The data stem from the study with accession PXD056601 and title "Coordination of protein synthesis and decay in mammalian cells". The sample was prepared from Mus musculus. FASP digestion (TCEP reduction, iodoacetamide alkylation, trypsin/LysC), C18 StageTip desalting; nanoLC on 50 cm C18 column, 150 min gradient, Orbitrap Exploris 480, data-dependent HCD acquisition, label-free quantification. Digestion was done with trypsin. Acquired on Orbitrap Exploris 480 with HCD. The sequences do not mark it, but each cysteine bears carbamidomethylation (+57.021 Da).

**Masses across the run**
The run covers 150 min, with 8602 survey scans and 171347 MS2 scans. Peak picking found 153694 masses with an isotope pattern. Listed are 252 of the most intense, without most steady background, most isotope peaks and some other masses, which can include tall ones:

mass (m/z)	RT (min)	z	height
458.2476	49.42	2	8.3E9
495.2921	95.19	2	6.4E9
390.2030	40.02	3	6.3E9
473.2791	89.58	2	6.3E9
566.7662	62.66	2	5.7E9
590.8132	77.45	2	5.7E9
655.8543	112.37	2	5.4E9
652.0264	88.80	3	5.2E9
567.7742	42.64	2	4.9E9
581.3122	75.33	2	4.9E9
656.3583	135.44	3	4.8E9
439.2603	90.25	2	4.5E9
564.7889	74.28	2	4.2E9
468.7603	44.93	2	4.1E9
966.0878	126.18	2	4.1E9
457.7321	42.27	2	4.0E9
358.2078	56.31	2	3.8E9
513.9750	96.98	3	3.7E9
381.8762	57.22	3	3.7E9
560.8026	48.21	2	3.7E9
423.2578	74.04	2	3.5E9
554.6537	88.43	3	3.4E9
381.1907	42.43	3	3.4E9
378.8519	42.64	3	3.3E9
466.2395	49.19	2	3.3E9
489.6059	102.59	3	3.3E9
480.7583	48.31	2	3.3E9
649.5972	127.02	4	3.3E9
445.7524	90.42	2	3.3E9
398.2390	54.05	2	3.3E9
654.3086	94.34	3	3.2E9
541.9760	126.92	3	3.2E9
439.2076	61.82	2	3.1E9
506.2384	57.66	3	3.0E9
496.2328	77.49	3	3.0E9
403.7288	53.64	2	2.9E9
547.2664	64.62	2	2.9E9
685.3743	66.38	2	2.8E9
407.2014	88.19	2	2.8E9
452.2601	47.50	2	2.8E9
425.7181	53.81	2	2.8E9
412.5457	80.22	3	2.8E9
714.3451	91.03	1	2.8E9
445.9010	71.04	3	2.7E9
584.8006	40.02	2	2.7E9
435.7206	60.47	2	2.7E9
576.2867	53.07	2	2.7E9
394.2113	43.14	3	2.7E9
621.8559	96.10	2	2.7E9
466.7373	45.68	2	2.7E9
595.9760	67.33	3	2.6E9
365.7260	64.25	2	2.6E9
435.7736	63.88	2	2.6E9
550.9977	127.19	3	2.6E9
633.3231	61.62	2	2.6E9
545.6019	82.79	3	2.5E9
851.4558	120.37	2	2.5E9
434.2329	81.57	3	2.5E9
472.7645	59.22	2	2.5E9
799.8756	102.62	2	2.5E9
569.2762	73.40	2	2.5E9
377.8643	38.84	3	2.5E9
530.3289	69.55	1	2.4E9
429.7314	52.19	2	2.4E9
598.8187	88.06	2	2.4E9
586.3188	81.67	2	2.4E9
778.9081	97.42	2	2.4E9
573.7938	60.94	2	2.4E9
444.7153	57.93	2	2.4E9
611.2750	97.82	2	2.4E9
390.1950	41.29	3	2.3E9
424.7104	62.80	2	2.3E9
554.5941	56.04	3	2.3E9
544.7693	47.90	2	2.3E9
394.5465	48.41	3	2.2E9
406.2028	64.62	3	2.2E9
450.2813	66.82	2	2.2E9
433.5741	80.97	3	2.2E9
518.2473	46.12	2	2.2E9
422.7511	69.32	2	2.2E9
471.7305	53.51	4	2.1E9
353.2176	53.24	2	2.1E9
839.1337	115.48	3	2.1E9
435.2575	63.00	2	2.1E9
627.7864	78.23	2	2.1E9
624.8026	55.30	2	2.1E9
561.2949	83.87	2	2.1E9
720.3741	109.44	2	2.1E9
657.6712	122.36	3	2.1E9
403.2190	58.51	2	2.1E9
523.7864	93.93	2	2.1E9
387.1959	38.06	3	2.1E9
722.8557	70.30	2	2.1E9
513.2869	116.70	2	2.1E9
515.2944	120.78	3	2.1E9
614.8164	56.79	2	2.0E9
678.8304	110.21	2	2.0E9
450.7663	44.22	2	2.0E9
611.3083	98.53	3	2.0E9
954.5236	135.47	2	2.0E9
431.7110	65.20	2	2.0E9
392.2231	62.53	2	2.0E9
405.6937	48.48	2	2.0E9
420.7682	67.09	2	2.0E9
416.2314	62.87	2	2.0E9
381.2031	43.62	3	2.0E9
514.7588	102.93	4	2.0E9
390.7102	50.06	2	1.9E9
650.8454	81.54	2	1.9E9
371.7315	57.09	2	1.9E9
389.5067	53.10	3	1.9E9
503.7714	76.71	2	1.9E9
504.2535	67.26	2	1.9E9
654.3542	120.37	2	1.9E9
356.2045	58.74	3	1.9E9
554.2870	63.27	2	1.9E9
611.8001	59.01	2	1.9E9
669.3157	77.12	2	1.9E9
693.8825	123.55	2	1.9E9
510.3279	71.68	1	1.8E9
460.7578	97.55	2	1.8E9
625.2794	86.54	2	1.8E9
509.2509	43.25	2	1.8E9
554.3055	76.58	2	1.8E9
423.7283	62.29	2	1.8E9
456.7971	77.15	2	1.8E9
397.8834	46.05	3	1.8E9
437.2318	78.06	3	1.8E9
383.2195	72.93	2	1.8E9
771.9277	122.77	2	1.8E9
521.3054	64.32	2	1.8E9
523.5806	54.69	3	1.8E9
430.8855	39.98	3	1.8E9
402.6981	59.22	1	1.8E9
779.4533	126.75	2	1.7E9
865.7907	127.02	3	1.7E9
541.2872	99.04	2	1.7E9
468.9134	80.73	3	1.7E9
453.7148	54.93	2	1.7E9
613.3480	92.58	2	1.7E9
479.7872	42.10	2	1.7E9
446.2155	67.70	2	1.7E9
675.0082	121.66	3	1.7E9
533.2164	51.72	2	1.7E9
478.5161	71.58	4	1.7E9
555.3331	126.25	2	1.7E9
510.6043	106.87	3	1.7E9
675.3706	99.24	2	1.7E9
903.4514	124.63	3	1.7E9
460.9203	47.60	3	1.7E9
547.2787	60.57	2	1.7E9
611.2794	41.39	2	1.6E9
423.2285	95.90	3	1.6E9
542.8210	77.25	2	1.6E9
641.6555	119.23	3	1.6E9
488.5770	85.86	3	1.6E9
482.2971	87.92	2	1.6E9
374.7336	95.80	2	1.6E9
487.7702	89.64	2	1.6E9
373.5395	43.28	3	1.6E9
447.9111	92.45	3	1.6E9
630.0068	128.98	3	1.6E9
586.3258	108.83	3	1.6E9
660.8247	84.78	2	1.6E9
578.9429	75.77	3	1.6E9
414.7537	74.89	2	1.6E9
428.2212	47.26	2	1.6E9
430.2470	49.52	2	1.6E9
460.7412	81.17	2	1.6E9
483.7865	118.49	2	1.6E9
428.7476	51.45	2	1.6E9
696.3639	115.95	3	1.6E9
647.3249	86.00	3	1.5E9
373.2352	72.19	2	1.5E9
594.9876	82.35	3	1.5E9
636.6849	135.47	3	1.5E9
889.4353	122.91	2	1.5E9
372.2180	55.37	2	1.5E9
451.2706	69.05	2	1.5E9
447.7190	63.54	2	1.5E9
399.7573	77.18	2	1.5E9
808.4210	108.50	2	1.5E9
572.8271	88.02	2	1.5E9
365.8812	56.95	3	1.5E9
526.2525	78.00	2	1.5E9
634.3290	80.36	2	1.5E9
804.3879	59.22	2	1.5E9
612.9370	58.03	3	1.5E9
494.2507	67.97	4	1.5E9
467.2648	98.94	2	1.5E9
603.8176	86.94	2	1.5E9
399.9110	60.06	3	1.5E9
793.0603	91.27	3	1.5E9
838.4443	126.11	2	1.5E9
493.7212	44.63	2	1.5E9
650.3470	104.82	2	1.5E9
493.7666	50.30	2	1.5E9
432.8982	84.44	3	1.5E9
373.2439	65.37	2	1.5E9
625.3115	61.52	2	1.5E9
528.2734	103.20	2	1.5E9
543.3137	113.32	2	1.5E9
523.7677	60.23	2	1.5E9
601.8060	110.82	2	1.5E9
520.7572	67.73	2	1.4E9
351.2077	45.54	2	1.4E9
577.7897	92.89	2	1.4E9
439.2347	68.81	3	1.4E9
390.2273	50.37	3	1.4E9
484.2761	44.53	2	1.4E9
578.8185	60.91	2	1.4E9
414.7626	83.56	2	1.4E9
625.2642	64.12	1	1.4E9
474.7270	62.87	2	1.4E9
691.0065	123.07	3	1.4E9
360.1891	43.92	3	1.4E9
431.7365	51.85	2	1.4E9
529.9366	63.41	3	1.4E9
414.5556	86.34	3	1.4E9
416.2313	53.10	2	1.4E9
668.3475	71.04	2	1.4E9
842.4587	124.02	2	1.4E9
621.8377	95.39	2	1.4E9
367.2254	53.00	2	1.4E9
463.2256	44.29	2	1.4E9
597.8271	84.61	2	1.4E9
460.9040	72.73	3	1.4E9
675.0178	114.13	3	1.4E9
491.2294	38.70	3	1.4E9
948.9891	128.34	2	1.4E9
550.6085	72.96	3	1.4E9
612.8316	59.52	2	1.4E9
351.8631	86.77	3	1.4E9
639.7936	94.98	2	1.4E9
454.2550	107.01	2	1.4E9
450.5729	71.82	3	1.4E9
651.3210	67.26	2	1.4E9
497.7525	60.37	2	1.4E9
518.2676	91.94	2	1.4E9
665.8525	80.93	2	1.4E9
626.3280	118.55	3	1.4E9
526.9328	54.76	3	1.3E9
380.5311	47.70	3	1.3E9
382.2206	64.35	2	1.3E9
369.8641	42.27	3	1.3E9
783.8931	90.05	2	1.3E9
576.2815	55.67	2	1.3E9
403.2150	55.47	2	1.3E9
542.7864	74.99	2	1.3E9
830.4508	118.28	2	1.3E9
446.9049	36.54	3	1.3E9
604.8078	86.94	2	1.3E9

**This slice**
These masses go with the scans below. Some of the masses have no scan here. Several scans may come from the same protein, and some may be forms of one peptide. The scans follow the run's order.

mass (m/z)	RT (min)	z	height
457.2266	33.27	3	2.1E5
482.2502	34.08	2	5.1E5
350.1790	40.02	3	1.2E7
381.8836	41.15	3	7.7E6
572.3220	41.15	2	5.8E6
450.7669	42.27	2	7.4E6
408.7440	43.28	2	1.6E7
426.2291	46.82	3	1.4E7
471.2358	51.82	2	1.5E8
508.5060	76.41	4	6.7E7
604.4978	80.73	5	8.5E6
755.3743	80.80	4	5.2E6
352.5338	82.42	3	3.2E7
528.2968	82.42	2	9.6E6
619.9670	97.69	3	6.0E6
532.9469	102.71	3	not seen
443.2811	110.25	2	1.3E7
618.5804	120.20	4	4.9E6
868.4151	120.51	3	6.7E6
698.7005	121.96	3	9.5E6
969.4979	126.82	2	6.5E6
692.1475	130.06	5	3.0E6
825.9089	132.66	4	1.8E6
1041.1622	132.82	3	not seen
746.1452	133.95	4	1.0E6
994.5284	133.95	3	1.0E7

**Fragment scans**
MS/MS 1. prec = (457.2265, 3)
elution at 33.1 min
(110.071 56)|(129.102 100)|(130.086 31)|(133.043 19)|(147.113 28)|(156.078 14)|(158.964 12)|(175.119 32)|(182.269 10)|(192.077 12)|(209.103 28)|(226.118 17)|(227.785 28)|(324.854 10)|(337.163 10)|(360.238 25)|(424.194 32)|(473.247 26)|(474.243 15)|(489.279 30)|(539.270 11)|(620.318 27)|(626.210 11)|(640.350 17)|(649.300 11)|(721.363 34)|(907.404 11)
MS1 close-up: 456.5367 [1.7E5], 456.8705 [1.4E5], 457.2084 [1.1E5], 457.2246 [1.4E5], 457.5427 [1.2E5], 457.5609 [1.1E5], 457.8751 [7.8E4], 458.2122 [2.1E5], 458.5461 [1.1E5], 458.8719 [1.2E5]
Ranked matches:
- AHQSPQTMEGKR 0.99
Peak annotations: 175.119 y1, 360.238 y3, 489.279 y4, 620.318 y5, 721.363 y6, 209.103 b2, 337.163 b3, 424.194 b4, 649.300 b6, 226.118 int. PQ, 110.071 imm. H

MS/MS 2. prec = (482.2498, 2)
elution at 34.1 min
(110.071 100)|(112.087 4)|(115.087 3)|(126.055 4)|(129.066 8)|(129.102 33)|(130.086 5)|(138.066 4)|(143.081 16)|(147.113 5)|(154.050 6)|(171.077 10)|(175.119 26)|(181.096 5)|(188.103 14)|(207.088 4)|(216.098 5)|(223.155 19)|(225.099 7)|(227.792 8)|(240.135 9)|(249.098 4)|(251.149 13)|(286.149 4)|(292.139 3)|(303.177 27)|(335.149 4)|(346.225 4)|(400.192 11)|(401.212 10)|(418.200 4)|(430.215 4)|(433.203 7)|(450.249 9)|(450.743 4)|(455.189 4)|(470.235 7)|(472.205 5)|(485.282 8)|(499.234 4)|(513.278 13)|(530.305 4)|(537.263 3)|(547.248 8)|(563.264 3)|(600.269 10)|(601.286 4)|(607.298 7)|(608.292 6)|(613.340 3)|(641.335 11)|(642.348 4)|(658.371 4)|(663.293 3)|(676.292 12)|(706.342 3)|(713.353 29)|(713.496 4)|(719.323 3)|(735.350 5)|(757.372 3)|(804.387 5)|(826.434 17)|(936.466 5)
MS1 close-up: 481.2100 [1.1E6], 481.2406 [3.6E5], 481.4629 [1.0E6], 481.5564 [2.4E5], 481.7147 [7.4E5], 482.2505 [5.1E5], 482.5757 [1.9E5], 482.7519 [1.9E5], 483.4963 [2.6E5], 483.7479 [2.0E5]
Ranked matches:
- HLLQHCR 0.99
Peak annotations: 175.119 y1, 335.149 y2, 472.205 y3, 600.269 y4, 713.353 y5, 826.434 y6, 251.149 b2, 455.189 y3-NH3, 346.225 b3-H2O, 223.155 a2, 110.071 imm. H, 112.087 imm. R-NH3
Probably co-isolated: NRELQKEEDQR [z=3] - 303.177 y2, 400.192 b3, 513.278 b4, 547.248 y4, 641.335 b5, 676.292 y5, 804.387 y6

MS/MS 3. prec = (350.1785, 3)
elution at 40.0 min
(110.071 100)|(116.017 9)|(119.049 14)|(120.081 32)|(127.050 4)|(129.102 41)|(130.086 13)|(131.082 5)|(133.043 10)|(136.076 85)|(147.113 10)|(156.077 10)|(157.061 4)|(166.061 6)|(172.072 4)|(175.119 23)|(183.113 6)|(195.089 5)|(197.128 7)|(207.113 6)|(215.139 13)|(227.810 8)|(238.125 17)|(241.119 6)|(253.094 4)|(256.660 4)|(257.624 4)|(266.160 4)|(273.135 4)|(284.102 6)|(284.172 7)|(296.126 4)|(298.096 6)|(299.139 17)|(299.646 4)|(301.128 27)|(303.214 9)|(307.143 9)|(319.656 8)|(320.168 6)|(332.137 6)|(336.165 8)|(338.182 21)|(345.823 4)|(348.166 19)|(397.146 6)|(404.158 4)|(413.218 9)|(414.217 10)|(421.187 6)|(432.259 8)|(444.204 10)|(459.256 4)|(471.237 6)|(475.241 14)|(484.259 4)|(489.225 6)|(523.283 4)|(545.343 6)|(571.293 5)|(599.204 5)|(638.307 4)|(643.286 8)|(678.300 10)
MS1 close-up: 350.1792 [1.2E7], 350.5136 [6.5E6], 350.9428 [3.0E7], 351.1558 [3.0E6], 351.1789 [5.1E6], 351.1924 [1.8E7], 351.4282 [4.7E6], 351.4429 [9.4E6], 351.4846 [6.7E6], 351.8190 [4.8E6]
Ranked matches:
- KEISFCHK 0.98
Peak annotations: 147.113 y1, 284.172 y2, 444.204 y3, 678.300 y5, 129.102 y1-H2O, 130.086 y1-NH3, 266.160 y2-H2O, 241.119 b2-NH3, 110.071 imm. H, 120.081 imm. F, 133.043 imm. C(cam)

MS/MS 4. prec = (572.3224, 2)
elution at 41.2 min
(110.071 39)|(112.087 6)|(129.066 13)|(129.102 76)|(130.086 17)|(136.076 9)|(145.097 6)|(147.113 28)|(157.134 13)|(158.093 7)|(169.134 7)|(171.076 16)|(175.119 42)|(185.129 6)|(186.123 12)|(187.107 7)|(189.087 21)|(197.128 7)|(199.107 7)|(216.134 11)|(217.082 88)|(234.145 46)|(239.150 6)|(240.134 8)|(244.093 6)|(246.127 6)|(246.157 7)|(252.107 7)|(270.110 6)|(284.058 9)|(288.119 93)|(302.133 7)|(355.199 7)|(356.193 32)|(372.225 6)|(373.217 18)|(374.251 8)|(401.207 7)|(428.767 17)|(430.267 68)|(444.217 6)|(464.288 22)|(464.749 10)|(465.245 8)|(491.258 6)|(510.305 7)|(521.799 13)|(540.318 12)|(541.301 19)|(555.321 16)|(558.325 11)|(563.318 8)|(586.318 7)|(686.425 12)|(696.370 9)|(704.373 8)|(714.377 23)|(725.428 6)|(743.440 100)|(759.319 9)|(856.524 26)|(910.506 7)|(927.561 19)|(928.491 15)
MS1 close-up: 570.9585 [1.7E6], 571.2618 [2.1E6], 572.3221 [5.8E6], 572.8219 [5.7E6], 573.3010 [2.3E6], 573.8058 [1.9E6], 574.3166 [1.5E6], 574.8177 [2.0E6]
Ranked matches:
- TDALGKQPVSK 0.99
Peak annotations: 147.113 y1, 234.145 y2, 430.267 y4, 558.325 y5, 686.425 y6, 743.440 y7, 372.225 y7++, 856.524 y8, 428.767 y8++, 927.561 y9, 464.288 y9++, 521.799 y10++, 217.082 b2, 288.119 b3, 401.207 b4, 586.318 b6, 714.377 b7, 910.506 b9, 129.102 y1-H2O, 130.086 y1-NH3, 216.134 y2-H2O, 540.318 y5-H2O, 541.301 y5-NH3, 725.428 y7-H2O, 270.110 b3-H2O, 696.370 b7-H2O, 189.087 a2, 563.318 prec-H2O++, 157.134 int. AL-CO, 169.134 int. PV-CO, 185.129 int. AL, 186.123 int. GK, 187.107 int. VS, 197.128 int. PV

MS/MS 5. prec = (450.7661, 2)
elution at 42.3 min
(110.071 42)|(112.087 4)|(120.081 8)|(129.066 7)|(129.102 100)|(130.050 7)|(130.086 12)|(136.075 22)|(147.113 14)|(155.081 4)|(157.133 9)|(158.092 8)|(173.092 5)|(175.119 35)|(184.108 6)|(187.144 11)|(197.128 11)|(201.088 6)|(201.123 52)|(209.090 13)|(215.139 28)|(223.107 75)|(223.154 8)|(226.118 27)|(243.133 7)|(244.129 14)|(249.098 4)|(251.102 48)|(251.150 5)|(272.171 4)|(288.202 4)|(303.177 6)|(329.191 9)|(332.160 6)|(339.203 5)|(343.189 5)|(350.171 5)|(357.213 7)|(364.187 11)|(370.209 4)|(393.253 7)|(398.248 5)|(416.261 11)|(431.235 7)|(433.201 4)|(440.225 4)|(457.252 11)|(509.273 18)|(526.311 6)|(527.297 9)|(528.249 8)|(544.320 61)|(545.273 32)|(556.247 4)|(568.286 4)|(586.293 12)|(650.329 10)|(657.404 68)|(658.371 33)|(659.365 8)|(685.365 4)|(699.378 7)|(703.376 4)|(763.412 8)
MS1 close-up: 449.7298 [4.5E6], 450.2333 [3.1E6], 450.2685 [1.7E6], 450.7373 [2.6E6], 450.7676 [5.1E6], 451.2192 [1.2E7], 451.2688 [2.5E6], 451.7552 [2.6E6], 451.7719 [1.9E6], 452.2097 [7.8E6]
Ranked matches:
- DKIQQLR 0.98
Peak annotations: 175.119 y1, 288.202 y2, 416.261 y3, 544.320 y4, 657.404 y5, 393.253 y6++, 244.129 b2, 357.213 b3, 158.092 y1-NH3, 398.248 y3-H2O, 526.311 y4-H2O, 527.297 y4-NH3, 226.118 b2-H2O, 339.203 b3-H2O, 370.209 int. IQQ, 112.087 imm. R-NH3

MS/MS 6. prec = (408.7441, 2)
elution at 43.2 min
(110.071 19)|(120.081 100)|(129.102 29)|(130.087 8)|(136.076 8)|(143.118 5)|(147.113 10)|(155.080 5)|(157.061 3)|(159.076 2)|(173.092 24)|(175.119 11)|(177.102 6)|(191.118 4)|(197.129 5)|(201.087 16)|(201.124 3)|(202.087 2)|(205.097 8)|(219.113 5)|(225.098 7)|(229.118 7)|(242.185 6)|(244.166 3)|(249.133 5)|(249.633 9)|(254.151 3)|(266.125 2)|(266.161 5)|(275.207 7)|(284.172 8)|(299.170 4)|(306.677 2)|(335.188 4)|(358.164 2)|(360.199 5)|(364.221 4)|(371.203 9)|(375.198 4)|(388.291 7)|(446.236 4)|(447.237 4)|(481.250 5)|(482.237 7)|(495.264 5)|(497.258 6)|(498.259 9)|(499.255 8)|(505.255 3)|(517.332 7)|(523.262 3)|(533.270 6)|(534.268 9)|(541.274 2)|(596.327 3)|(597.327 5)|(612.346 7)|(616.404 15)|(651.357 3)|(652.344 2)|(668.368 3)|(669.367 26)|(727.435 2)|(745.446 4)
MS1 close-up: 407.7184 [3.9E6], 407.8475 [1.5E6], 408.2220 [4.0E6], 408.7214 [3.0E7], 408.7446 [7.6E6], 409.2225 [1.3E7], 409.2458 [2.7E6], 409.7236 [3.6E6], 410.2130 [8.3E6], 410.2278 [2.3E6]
Ranked matches:
- AEVKELK 0.90
Peak annotations: 147.113 y1, 517.332 y4, 616.404 y5, 745.446 y6, 201.087 b2, 129.102 y1-H2O, 130.087 y1-NH3, 242.185 y2-H2O, 727.435 y6-H2O, 364.221 y6-H2O++, 173.092 a2

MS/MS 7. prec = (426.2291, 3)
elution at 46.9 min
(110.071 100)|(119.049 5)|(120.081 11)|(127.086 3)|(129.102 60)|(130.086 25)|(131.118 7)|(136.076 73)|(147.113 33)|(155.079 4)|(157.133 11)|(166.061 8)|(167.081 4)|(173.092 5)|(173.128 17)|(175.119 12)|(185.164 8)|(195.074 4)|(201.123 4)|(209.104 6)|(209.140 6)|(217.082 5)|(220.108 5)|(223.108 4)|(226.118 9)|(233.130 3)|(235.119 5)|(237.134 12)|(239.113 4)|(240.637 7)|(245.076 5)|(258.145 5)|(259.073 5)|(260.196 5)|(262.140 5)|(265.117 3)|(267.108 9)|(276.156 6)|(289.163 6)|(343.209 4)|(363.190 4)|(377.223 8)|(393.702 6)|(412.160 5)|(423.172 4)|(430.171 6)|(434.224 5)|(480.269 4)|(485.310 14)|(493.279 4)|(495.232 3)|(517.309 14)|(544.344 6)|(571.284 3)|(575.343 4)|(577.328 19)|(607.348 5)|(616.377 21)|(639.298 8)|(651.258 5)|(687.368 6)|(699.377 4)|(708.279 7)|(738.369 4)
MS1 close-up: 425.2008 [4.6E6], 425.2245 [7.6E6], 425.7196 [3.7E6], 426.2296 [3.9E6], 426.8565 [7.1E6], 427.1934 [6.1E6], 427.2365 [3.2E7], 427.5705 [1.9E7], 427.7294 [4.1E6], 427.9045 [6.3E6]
Ranked matches:
- HHNGSSIAGGLVK 0.60
- none of these 0.40
Peak annotations: 147.113 y1, 544.344 y6, 129.102 y1-H2O, 130.086 y1-NH3, 493.279 y11-NH3++, 110.071 imm. H
Probably co-isolated: HEYFMHATDK [z=3] - 262.140 y2, 267.108 b2, 363.190 y3, 430.171 b3, 434.224 y4, 571.284 y5, 708.279 b5

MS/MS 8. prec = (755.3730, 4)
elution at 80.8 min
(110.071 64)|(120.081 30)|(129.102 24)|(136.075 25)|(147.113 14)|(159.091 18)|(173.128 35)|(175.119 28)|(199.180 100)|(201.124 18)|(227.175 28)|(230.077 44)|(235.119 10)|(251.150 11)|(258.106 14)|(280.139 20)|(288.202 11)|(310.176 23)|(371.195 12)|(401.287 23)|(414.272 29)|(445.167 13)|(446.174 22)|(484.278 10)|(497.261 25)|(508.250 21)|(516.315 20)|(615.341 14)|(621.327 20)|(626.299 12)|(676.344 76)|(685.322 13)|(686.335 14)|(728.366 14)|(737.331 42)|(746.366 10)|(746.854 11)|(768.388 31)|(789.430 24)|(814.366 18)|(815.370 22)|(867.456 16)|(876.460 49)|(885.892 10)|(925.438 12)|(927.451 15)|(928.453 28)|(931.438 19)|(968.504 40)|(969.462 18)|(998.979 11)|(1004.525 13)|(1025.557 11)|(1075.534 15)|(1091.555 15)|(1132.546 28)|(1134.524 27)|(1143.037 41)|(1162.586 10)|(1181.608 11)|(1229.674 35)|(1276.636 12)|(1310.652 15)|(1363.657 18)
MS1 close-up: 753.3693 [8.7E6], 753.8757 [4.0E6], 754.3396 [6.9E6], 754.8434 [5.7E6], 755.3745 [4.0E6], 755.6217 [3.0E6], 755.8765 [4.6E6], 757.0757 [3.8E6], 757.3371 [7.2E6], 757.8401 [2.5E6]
Ranked matches:
- LIEQIHPSKDDNQHSNASQSLCDIIR 0.99
Peak annotations: 175.119 y1, 288.202 y2, 401.287 y3, 516.315 y4, 676.344 y5, 789.430 y6, 876.460 y7, 1004.525 y8, 1091.555 y9, 1162.586 y10, 1363.657 y12, 1143.037 y20++, 931.438 y24+++, 227.175 b2, 484.278 b4, 1276.636 b11, 1134.524 y20-NH3++, 998.979 b18-H2O++, 199.180 a2, 173.128 int. SL-CO, 201.124 int. SL, 230.077 int. DN, 235.119 int. HP, 251.150 int. IH, 258.106 int. EQ, 371.195 int. IEQ, 508.250 int. EQIH, 110.071 imm. H

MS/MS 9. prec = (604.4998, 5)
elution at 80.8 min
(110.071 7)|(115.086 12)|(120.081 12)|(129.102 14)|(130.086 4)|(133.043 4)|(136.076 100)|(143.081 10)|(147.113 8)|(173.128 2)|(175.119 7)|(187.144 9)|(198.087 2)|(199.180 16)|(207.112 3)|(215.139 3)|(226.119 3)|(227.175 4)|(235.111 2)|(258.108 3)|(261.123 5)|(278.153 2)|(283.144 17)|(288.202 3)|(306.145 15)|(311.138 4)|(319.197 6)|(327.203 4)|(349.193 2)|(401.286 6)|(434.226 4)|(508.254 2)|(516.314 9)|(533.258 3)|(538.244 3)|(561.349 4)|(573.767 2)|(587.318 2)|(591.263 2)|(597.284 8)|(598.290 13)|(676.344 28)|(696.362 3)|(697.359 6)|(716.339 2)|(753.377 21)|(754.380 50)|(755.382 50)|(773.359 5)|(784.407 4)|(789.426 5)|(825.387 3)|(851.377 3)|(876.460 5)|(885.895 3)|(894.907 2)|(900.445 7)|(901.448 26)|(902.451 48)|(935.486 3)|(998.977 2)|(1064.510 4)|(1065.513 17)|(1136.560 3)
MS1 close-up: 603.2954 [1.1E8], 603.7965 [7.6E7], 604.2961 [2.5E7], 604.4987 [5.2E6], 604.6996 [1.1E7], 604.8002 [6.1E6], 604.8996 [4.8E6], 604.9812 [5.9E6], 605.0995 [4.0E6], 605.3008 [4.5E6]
The same neutral mass as scan 8, in a different charge state and at about the same time. The peaks in common include that scan's b2, y1, y2, y3, y4, y5, y6 and y7.
Ranked matches:
- LIEQIHPSKDDNQHSNASQSLCDIIR 0.90
Peak annotations: 175.119 y1, 288.202 y2, 401.286 y3, 516.314 y4, 676.344 y5, 789.426 y6, 876.460 y7, 227.175 b2, 998.977 b18-H2O++, 199.180 a2, 110.071 imm. H, 133.043 imm. C(cam)
Probably co-isolated: AAYFGVYDTAK [z=2] - 143.081 b2, 147.113 y1, 306.145 b3, 319.197 y3, 434.226 y4, 597.284 y5, 753.377 y7, 900.445 y8

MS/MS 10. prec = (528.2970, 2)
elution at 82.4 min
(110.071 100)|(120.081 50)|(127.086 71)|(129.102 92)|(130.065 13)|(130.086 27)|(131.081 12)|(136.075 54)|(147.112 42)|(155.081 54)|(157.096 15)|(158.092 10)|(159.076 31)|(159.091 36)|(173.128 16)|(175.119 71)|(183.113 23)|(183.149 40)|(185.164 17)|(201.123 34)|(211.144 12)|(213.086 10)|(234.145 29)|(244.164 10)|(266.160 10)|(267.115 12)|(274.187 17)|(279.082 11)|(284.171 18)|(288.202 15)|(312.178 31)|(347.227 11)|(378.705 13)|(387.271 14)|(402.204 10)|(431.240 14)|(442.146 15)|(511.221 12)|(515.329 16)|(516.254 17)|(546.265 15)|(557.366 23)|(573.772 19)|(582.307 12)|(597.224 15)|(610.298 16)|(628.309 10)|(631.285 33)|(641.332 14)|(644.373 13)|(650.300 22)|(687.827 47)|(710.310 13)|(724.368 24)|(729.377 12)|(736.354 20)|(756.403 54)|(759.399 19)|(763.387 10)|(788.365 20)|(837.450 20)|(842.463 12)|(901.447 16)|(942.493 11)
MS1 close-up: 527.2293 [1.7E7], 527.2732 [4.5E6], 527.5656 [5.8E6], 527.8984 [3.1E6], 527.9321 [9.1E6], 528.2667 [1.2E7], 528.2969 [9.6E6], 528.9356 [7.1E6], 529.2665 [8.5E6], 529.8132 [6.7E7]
Ranked matches:
- ISVPIDFHK 0.99
Peak annotations: 147.112 y1, 284.171 y2, 431.240 y3, 546.265 y4, 756.403 y6, 378.705 y6++, 201.123 b2, 129.102 y1-H2O, 130.086 y1-NH3, 266.160 y2-H2O, 183.113 b2-H2O, 173.128 a2, 610.298 int. PIDFH, 110.071 imm. H, 120.081 imm. F
Probably co-isolated: GPLM(+15.99)MYISK [z=2] - 155.081 b2, 234.145 y2, 347.227 y3, 641.332 y5, 788.365 y6, 901.447 y7

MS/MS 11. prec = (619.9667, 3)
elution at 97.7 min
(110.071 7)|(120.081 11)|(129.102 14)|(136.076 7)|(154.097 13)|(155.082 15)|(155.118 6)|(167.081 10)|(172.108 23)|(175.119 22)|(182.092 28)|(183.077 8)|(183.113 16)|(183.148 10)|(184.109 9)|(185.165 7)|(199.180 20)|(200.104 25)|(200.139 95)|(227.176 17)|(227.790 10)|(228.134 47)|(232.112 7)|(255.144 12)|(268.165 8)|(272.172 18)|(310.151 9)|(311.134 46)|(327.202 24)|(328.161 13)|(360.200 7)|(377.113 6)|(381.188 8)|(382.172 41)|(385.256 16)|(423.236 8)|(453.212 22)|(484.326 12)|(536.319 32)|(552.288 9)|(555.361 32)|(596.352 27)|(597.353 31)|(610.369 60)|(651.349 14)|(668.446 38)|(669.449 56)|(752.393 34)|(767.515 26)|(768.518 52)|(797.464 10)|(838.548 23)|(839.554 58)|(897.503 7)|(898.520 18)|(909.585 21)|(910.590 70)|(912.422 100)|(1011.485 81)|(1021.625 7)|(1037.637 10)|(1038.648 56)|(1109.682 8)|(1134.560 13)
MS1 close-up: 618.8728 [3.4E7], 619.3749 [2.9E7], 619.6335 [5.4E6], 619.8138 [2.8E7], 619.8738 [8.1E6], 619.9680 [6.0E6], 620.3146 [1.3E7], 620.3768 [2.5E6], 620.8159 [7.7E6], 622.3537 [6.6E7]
Ranked matches: unknown

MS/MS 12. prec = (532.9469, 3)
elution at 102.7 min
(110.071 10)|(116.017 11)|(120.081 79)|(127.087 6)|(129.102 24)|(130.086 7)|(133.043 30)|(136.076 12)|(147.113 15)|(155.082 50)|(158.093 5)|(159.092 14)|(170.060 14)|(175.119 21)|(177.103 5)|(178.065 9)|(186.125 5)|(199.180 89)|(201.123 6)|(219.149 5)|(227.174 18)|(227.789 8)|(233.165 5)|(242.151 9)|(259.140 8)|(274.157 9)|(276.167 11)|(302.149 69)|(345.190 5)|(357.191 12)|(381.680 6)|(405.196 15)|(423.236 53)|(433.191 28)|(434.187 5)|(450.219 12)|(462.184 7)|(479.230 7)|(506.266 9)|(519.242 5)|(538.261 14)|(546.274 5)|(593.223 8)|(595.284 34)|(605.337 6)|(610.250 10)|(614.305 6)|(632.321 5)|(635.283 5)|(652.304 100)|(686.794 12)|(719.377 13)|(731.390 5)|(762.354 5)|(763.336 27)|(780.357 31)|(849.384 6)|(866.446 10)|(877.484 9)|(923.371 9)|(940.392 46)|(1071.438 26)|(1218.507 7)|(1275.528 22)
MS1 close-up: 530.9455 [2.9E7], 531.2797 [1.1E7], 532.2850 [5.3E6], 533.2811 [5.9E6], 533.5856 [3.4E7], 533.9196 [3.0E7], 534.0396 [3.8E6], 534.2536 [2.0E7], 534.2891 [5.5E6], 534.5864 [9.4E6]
Ranked matches:
- DKTLSSVFNVEMVK 0.90
Peak annotations: 147.113 y1, 506.266 y4, 605.337 y5, 719.377 y6, 866.446 y7, 632.321 b6, 731.390 b7, 129.102 y1-H2O, 130.086 y1-NH3, 614.305 b6-H2O, 357.191 b7-H2O++, 120.081 imm. F
Probably co-isolated: IIPGFMCQGGDFTR [z=3] - 175.119 y1, 227.174 b2, 276.167 y2, 423.236 y3, 538.261 y4, 595.284 y5, 652.304 y6, 940.392 y8, 1071.438 y9, 1218.507 y10, 1275.528 y11

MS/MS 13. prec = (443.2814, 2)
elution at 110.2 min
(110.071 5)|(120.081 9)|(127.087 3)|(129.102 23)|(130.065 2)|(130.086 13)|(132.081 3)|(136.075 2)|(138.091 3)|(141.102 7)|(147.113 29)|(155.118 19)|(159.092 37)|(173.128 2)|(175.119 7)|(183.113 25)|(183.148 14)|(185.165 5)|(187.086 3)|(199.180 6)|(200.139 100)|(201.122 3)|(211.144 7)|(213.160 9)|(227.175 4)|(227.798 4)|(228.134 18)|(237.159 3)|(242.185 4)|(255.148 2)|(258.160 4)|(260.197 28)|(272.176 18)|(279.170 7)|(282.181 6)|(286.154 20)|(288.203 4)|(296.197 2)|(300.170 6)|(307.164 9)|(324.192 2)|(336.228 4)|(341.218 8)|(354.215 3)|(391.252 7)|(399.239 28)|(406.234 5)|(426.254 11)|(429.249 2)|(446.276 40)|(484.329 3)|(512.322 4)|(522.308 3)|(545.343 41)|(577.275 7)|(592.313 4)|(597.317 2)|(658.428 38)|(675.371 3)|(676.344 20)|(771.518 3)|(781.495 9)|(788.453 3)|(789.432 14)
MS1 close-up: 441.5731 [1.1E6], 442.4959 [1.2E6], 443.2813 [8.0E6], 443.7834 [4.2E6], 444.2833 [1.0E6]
Ranked matches:
- NLLVWIK 0.99
Peak annotations: 147.113 y1, 260.197 y2, 446.276 y3, 545.343 y4, 658.428 y5, 771.518 y6, 228.134 b2, 341.218 b3, 129.102 y1-H2O, 130.086 y1-NH3, 242.185 y2-H2O, 429.249 y3-NH3, 324.192 b3-NH3, 200.139 a2, 185.165 int. LV-CO, 199.180 int. LL-CO, 213.160 int. LV, 227.175 int. LL, 258.160 int. VW-CO, 272.176 int. WI-CO, 286.154 int. VW, 300.170 int. WI, 399.239 int. LVW, 512.322 int. LLVW, 159.092 imm. W

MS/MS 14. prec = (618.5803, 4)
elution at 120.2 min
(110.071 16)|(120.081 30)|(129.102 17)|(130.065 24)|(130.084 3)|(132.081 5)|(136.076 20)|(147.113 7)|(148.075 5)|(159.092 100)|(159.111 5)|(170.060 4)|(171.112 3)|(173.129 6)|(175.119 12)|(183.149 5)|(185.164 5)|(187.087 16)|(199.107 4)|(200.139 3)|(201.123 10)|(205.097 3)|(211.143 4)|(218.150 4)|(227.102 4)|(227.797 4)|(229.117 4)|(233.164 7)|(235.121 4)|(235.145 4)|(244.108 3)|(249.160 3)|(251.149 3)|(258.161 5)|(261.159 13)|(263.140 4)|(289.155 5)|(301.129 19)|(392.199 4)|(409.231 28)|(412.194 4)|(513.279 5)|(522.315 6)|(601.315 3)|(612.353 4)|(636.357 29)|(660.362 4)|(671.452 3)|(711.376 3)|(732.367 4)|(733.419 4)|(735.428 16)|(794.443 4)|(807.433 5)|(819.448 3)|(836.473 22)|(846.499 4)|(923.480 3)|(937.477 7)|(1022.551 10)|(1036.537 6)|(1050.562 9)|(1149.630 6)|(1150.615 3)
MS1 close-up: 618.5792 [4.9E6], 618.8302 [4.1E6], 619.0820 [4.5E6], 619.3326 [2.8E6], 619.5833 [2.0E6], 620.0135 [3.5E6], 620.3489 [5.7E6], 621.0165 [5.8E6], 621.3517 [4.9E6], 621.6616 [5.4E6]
Ranked matches:
- GGWVYVLHPTPELWTVNLPHR 0.90
Peak annotations: 175.119 y1, 409.231 y3, 522.315 y4, 636.357 y5, 735.428 y6, 836.473 y7, 1022.551 y8, 301.129 b3, 392.199 y3-NH3, 819.448 y7-NH3, 171.112 int. PT-CO, 173.129 int. TV-CO, 183.149 int. LP-CO, 199.107 int. PT, 201.123 int. TV, 211.143 int. LP, 227.102 int. PE, 235.121 int. HP, 235.145 int. VY-CO, 244.108 int. GW, 251.149 int. LH, 263.140 int. VY, 513.279 int. YVLH, 110.071 imm. H, 136.076 imm. Y, 159.092 imm. W

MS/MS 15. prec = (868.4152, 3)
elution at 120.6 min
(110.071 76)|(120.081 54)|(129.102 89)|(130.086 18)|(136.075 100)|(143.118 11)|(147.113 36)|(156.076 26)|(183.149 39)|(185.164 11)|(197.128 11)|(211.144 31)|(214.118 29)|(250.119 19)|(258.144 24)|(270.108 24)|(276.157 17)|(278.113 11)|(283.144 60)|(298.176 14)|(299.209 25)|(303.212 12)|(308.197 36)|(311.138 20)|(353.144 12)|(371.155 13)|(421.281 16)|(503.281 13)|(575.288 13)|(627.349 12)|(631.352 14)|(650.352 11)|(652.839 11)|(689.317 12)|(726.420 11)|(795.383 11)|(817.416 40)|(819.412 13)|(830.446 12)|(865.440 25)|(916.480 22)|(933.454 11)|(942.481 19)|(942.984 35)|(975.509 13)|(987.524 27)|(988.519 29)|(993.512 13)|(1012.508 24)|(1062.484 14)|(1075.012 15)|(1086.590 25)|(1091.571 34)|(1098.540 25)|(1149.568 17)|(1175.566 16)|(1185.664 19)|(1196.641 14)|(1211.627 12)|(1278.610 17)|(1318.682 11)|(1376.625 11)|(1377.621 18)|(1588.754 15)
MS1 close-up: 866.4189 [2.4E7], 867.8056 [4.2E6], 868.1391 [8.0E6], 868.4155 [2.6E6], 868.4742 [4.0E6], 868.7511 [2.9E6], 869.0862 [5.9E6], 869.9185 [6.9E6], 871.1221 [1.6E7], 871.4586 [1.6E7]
Ranked matches:
- YFEEYALVGQDILENKENWDK 0.90
Peak annotations: 147.113 y1, 1062.484 y8, 1175.566 y9, 1588.754 y13, 311.138 b2, 129.102 y1-H2O, 130.086 y1-NH3, 283.144 a2, 120.081 imm. F, 136.075 imm. Y
Probably co-isolated: LPPLPVTPGMEGAGVVVAVGEGVGDRK [z=3] - 211.144 b2, 303.212 y2, 308.197 b3, 421.281 b4, 631.352 y6, 817.416 y8, 916.480 y9, 987.524 y10, 1086.590 y11, 1185.664 y12

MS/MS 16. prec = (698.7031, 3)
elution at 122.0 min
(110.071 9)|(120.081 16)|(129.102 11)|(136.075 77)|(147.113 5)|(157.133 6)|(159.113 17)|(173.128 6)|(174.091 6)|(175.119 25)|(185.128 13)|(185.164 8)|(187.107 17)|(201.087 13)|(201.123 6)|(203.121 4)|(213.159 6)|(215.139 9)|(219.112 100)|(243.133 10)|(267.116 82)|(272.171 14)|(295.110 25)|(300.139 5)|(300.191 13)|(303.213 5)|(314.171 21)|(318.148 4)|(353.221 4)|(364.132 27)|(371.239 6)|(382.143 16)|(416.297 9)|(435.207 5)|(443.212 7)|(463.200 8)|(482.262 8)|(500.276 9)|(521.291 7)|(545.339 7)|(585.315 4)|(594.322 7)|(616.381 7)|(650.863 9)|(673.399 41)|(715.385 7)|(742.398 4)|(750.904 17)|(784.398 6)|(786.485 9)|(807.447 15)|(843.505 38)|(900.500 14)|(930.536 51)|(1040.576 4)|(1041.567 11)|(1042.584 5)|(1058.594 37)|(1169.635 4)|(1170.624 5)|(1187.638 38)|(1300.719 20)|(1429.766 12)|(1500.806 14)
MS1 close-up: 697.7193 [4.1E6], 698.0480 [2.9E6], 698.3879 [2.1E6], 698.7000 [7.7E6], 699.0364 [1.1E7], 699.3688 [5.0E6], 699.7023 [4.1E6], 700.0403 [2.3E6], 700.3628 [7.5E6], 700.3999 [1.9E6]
Ranked matches:
- YMSVIAELEQSGLGAELKR 0.99
Peak annotations: 175.119 y1, 303.213 y2, 416.297 y3, 545.339 y4, 616.381 y5, 673.399 y6, 786.485 y7, 843.505 y8, 930.536 y9, 1058.594 y10, 1187.638 y11, 594.322 y11++, 1300.719 y12, 650.863 y12++, 1429.766 y13, 715.385 y13++, 1500.806 y14, 750.904 y14++, 807.447 y15++, 900.500 y17++, 295.110 b2, 382.143 b3, 1040.576 y10-H2O, 1041.567 y10-NH3, 521.291 y10-NH3++, 1169.635 y11-H2O, 585.315 y11-H2O++, 742.398 y14-NH3++, 364.132 b3-H2O, 463.200 b4-H2O, 267.116 a2, 157.133 int. IA-CO, 159.113 int. SV-CO, 185.128 int. IA, 185.164 int. VI-CO, 187.107 int. SV, 201.087 int. AE, 213.159 int. VI, 215.139 int. EL-CO, 243.133 int. EL, 300.139 int. MSV-H2O, 300.191 int. SVI, 314.171 int. IAE, 318.148 int. MSV, 443.212 int. AELE, 136.075 imm. Y

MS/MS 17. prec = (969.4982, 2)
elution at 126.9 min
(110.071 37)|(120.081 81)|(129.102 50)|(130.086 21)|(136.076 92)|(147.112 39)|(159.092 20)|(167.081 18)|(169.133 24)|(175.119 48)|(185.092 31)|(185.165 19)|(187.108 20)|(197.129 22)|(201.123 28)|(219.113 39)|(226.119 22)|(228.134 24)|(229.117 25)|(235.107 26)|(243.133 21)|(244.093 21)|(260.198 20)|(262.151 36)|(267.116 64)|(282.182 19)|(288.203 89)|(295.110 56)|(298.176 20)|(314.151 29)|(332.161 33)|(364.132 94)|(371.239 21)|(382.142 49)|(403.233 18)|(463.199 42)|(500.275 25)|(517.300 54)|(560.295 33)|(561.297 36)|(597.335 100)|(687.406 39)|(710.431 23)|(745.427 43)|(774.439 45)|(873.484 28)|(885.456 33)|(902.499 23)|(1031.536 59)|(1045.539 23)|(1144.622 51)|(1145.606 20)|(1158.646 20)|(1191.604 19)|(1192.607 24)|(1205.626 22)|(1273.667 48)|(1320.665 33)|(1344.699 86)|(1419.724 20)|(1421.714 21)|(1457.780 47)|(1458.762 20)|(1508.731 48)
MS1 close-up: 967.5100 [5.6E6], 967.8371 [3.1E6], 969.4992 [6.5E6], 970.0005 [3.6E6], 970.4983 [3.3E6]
Compared with scan 16, the neutral mass is about 156.11 Da lighter. Recurring here: scan 16's b2 and b3. Shifted by that mass: scan 16's y2 to 147.112 (y1 here), y3 to 260.198 (y2 here), y6 to 517.300 (y5 here), y8 to 687.406 (y7 here), y9 to 774.439 (y8 here).
Ranked matches:
- YMSVIAELEQSGLGAELK 0.99
Peak annotations: 147.112 y1, 260.198 y2, 517.300 y5, 687.406 y7, 774.439 y8, 902.499 y9, 1031.536 y10, 1144.622 y11, 1273.667 y12, 1344.699 y13, 1457.780 y14, 295.110 b2, 382.142 b3, 1421.714 b13, 129.102 y1-H2O, 130.086 y1-NH3, 500.275 y5-NH3, 885.456 y9-NH3, 364.132 b3-H2O, 463.199 b4-H2O, 267.116 a2, 187.108 int. SV, 228.134 int. GLG, 243.133 int. EL, 136.076 imm. Y

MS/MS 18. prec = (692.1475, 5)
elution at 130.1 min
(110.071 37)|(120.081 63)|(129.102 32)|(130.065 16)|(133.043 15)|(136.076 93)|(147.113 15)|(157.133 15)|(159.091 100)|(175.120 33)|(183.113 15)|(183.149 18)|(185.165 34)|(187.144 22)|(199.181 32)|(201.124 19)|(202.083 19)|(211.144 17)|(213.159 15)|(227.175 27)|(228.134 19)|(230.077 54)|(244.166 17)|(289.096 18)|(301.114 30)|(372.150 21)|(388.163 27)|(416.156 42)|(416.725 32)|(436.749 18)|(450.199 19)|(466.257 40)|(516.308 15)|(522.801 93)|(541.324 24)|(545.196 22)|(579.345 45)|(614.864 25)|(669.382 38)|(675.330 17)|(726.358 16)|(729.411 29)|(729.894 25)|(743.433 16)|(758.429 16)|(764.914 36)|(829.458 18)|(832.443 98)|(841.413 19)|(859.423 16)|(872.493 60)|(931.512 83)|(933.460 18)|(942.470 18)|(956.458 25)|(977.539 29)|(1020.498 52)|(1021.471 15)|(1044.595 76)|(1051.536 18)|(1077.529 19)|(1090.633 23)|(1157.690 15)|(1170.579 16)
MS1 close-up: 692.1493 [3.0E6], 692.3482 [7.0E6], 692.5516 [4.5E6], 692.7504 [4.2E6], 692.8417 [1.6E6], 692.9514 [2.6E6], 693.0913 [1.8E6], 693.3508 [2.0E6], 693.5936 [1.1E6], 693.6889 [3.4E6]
Ranked matches:
- NDWETTIENFHVVETLADNAIIVYQTHKR 0.90
Peak annotations: 175.120 y1, 541.324 y4, 669.382 y5, 832.443 y6, 416.725 y6++, 931.512 y7, 466.257 y7++, 1044.595 y8, 522.801 y8++, 1157.690 y9, 579.345 y9++, 614.864 y10++, 729.411 y12++, 764.914 y13++, 230.077 b2, 416.156 b3, 545.196 b4, 977.539 y17-NH3++, 956.458 b16-NH3++, 202.083 a2, 388.163 a3, 185.165 int. IV-CO, 199.181 int. II-CO, 213.159 int. IV, 227.175 int. II, 301.114 int. ADN, 372.150 int. ADNA, 110.071 imm. H, 120.081 imm. F, 136.076 imm. Y, 159.091 imm. W

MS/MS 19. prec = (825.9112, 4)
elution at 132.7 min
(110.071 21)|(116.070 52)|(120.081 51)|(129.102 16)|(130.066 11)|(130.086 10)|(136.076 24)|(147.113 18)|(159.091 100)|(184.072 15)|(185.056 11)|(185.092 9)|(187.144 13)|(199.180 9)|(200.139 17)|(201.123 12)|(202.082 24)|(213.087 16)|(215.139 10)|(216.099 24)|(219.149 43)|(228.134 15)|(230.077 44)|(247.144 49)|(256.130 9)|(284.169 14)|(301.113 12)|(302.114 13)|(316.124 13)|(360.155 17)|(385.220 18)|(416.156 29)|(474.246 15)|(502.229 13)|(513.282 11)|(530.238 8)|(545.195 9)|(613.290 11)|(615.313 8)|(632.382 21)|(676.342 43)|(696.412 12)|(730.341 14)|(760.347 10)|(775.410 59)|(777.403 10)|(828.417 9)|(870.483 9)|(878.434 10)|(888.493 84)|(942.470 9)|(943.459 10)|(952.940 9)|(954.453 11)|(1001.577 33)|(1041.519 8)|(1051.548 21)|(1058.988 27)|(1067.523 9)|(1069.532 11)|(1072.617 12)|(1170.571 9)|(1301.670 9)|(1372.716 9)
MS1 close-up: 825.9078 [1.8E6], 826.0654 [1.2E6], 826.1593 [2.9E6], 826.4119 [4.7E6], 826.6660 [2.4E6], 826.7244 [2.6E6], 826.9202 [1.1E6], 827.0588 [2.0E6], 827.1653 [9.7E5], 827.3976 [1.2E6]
Relative to scan 18, the neutral mass is about 156.09 Da lighter. The peaks in common include that scan's b2, b3 and b4. Shifted by that mass: that scan's y6 to 676.342 (y5 here), y7 to 775.410 (y6 here), y8 to 888.493 (y7 here).
Ranked matches:
- NDWETTIENFHVVETLADNAIIVYQTHK 0.99
Peak annotations: 147.113 y1, 284.169 y2, 385.220 y3, 513.282 y4, 676.342 y5, 775.410 y6, 888.493 y7, 1001.577 y8, 1072.617 y9, 1301.670 y11, 1372.716 y12, 230.077 b2, 416.156 b3, 545.195 b4, 129.102 y1-H2O, 130.086 y1-NH3, 870.483 y7-H2O, 202.082 a2, 187.144 int. TI-CO, 215.139 int. TI, 301.113 int. ADN, 302.114 int. DW, 530.238 int. YQTH, 110.071 imm. H, 120.081 imm. F, 136.076 imm. Y, 159.091 imm. W

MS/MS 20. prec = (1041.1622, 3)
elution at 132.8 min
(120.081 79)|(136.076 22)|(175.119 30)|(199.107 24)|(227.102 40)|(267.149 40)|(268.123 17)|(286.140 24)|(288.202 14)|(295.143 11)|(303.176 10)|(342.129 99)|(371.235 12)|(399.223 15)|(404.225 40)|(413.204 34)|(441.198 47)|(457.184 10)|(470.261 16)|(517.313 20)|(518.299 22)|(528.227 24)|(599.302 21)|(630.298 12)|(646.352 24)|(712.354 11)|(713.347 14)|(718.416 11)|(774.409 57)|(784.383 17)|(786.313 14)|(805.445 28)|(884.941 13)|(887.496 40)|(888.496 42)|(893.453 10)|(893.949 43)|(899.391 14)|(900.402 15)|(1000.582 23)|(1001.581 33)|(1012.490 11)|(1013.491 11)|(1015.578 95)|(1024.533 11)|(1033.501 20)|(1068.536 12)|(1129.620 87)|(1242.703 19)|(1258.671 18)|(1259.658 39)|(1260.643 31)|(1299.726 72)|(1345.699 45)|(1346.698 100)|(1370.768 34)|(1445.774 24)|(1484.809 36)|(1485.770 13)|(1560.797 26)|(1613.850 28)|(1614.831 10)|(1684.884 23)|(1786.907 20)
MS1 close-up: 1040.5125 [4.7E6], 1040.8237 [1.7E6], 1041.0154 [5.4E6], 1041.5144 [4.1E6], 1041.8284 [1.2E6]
Ranked matches:
- DSPSAGSPM(+15.99)EQSESTLSQSPTSPTTRPTLK with an M+1 precursor 0.60
- AGETVLQGCPLCPDHAEGDRSPRIGGSQR with an M+1 precursor 0.15
- none of these 0.25
Peak annotations for the leading candidate: 1000.582 y9, 1001.581 y9 isotope

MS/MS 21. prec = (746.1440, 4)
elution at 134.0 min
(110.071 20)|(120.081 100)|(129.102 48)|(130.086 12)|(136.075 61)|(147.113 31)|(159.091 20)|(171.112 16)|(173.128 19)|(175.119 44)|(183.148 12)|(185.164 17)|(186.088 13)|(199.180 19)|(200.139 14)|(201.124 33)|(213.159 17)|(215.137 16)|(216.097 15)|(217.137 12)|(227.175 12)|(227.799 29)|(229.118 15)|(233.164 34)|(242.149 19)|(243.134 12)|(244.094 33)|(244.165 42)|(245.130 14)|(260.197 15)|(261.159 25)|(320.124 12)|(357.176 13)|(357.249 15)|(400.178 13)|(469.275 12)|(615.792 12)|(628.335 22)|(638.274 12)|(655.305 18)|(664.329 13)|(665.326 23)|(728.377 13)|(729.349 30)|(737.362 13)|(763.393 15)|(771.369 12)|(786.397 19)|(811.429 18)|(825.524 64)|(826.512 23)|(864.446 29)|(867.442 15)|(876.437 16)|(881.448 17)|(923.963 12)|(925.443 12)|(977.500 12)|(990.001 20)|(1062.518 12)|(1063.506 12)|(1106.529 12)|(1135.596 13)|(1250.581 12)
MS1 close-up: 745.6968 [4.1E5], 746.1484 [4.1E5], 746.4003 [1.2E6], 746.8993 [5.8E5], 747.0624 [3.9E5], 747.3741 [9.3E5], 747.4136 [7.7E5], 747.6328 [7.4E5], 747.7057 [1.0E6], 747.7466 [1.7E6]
Ranked matches:
- NEGVSSVLLGASNAEQLMENIGAIQVLPK 0.90
Peak annotations: 147.113 y1, 244.165 y2, 357.249 y3, 825.524 y8, 244.094 b2, 400.178 b4, 786.397 b8, 129.102 y1-H2O, 130.086 y1-NH3, 655.305 b7-H2O, 216.097 a2

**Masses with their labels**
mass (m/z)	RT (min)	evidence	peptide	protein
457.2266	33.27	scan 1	AHQSPQTMEGKR	Ppp6r1
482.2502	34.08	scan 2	HLLQHCR	Ppp6r1
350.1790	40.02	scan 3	KEISFCHK	Nubp1
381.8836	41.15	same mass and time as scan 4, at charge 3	TDALGKQPVSK	Atpaf1
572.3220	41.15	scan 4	TDALGKQPVSK	Atpaf1
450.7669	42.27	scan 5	DKIQQLR	Atpaf1 (or a close relative)
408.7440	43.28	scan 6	AEVKELK	Nbr1
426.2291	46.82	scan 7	HHNGSSIAGGLVK (uncertain)	Nbr1, if the peptide is right
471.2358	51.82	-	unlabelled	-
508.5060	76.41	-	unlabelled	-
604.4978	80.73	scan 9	LIEQIHPSKDDNQHSNASQSLCDIIR	Ppp6r1
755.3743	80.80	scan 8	LIEQIHPSKDDNQHSNASQSLCDIIR	Ppp6r1
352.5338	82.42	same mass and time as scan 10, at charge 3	ISVPIDFHK	Prim1
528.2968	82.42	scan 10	ISVPIDFHK	Prim1
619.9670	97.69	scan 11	unlabelled	-
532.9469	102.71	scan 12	DKTLSSVFNVEMVK	Atpaf1
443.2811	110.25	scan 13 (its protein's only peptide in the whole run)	NLLVWIK	Urm1 (rests on one peptide)
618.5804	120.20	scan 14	GGWVYVLHPTPELWTVNLPHR	Trmt61a
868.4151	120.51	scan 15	YFEEYALVGQDILENKENWDK	Prim1
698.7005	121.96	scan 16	YMSVIAELEQSGLGAELKR	Atpaf1
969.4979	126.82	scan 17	YMSVIAELEQSGLGAELK	Atpaf1
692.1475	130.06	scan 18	NDWETTIENFHVVETLADNAIIVYQTHKR	Cert1
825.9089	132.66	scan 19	NDWETTIENFHVVETLADNAIIVYQTHK	Cert1
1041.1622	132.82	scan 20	DSPSAGSPM(+15.99)EQSESTLSQSPTSPTTRPTLK with an M+1 precursor (uncertain)	-
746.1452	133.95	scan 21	NEGVSSVLLGASNAEQLMENIGAIQVLPK	Kcnab2
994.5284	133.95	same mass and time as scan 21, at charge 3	NEGVSSVLLGASNAEQLMENIGAIQVLPK	Kcnab2

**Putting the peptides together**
- Scans 1, 2, 8 and 9: 3 peptides of Serine/threonine-protein phosphatase 6 regulatory subunit 1 (Ppp6r1, Q7TSI3). These scans cover residues 195-220, 432-438 and 814-825 of its 856 residues.
- Scans 4, 5, 12, 16 and 17: 5 peptides of ATP synthase mitochondrial F1 complex assembly factor 1 (Atpaf1, Q811I0). These scans cover residues 78-84, 122-132, 137-150 and 299-317 of its 324 residues. 1 of the peptides could also come from a close relative.
- Scans 10 and 15: 2 peptides of DNA primase small subunit (Prim1, P20664). These scans cover residues 222-242 and 329-337 of its 417 residues.
- Scans 18 and 19: 2 peptides of Ceramide transfer protein (Cert1, Q9EQG9). These scans cover residues 469-497 of its 624 residues.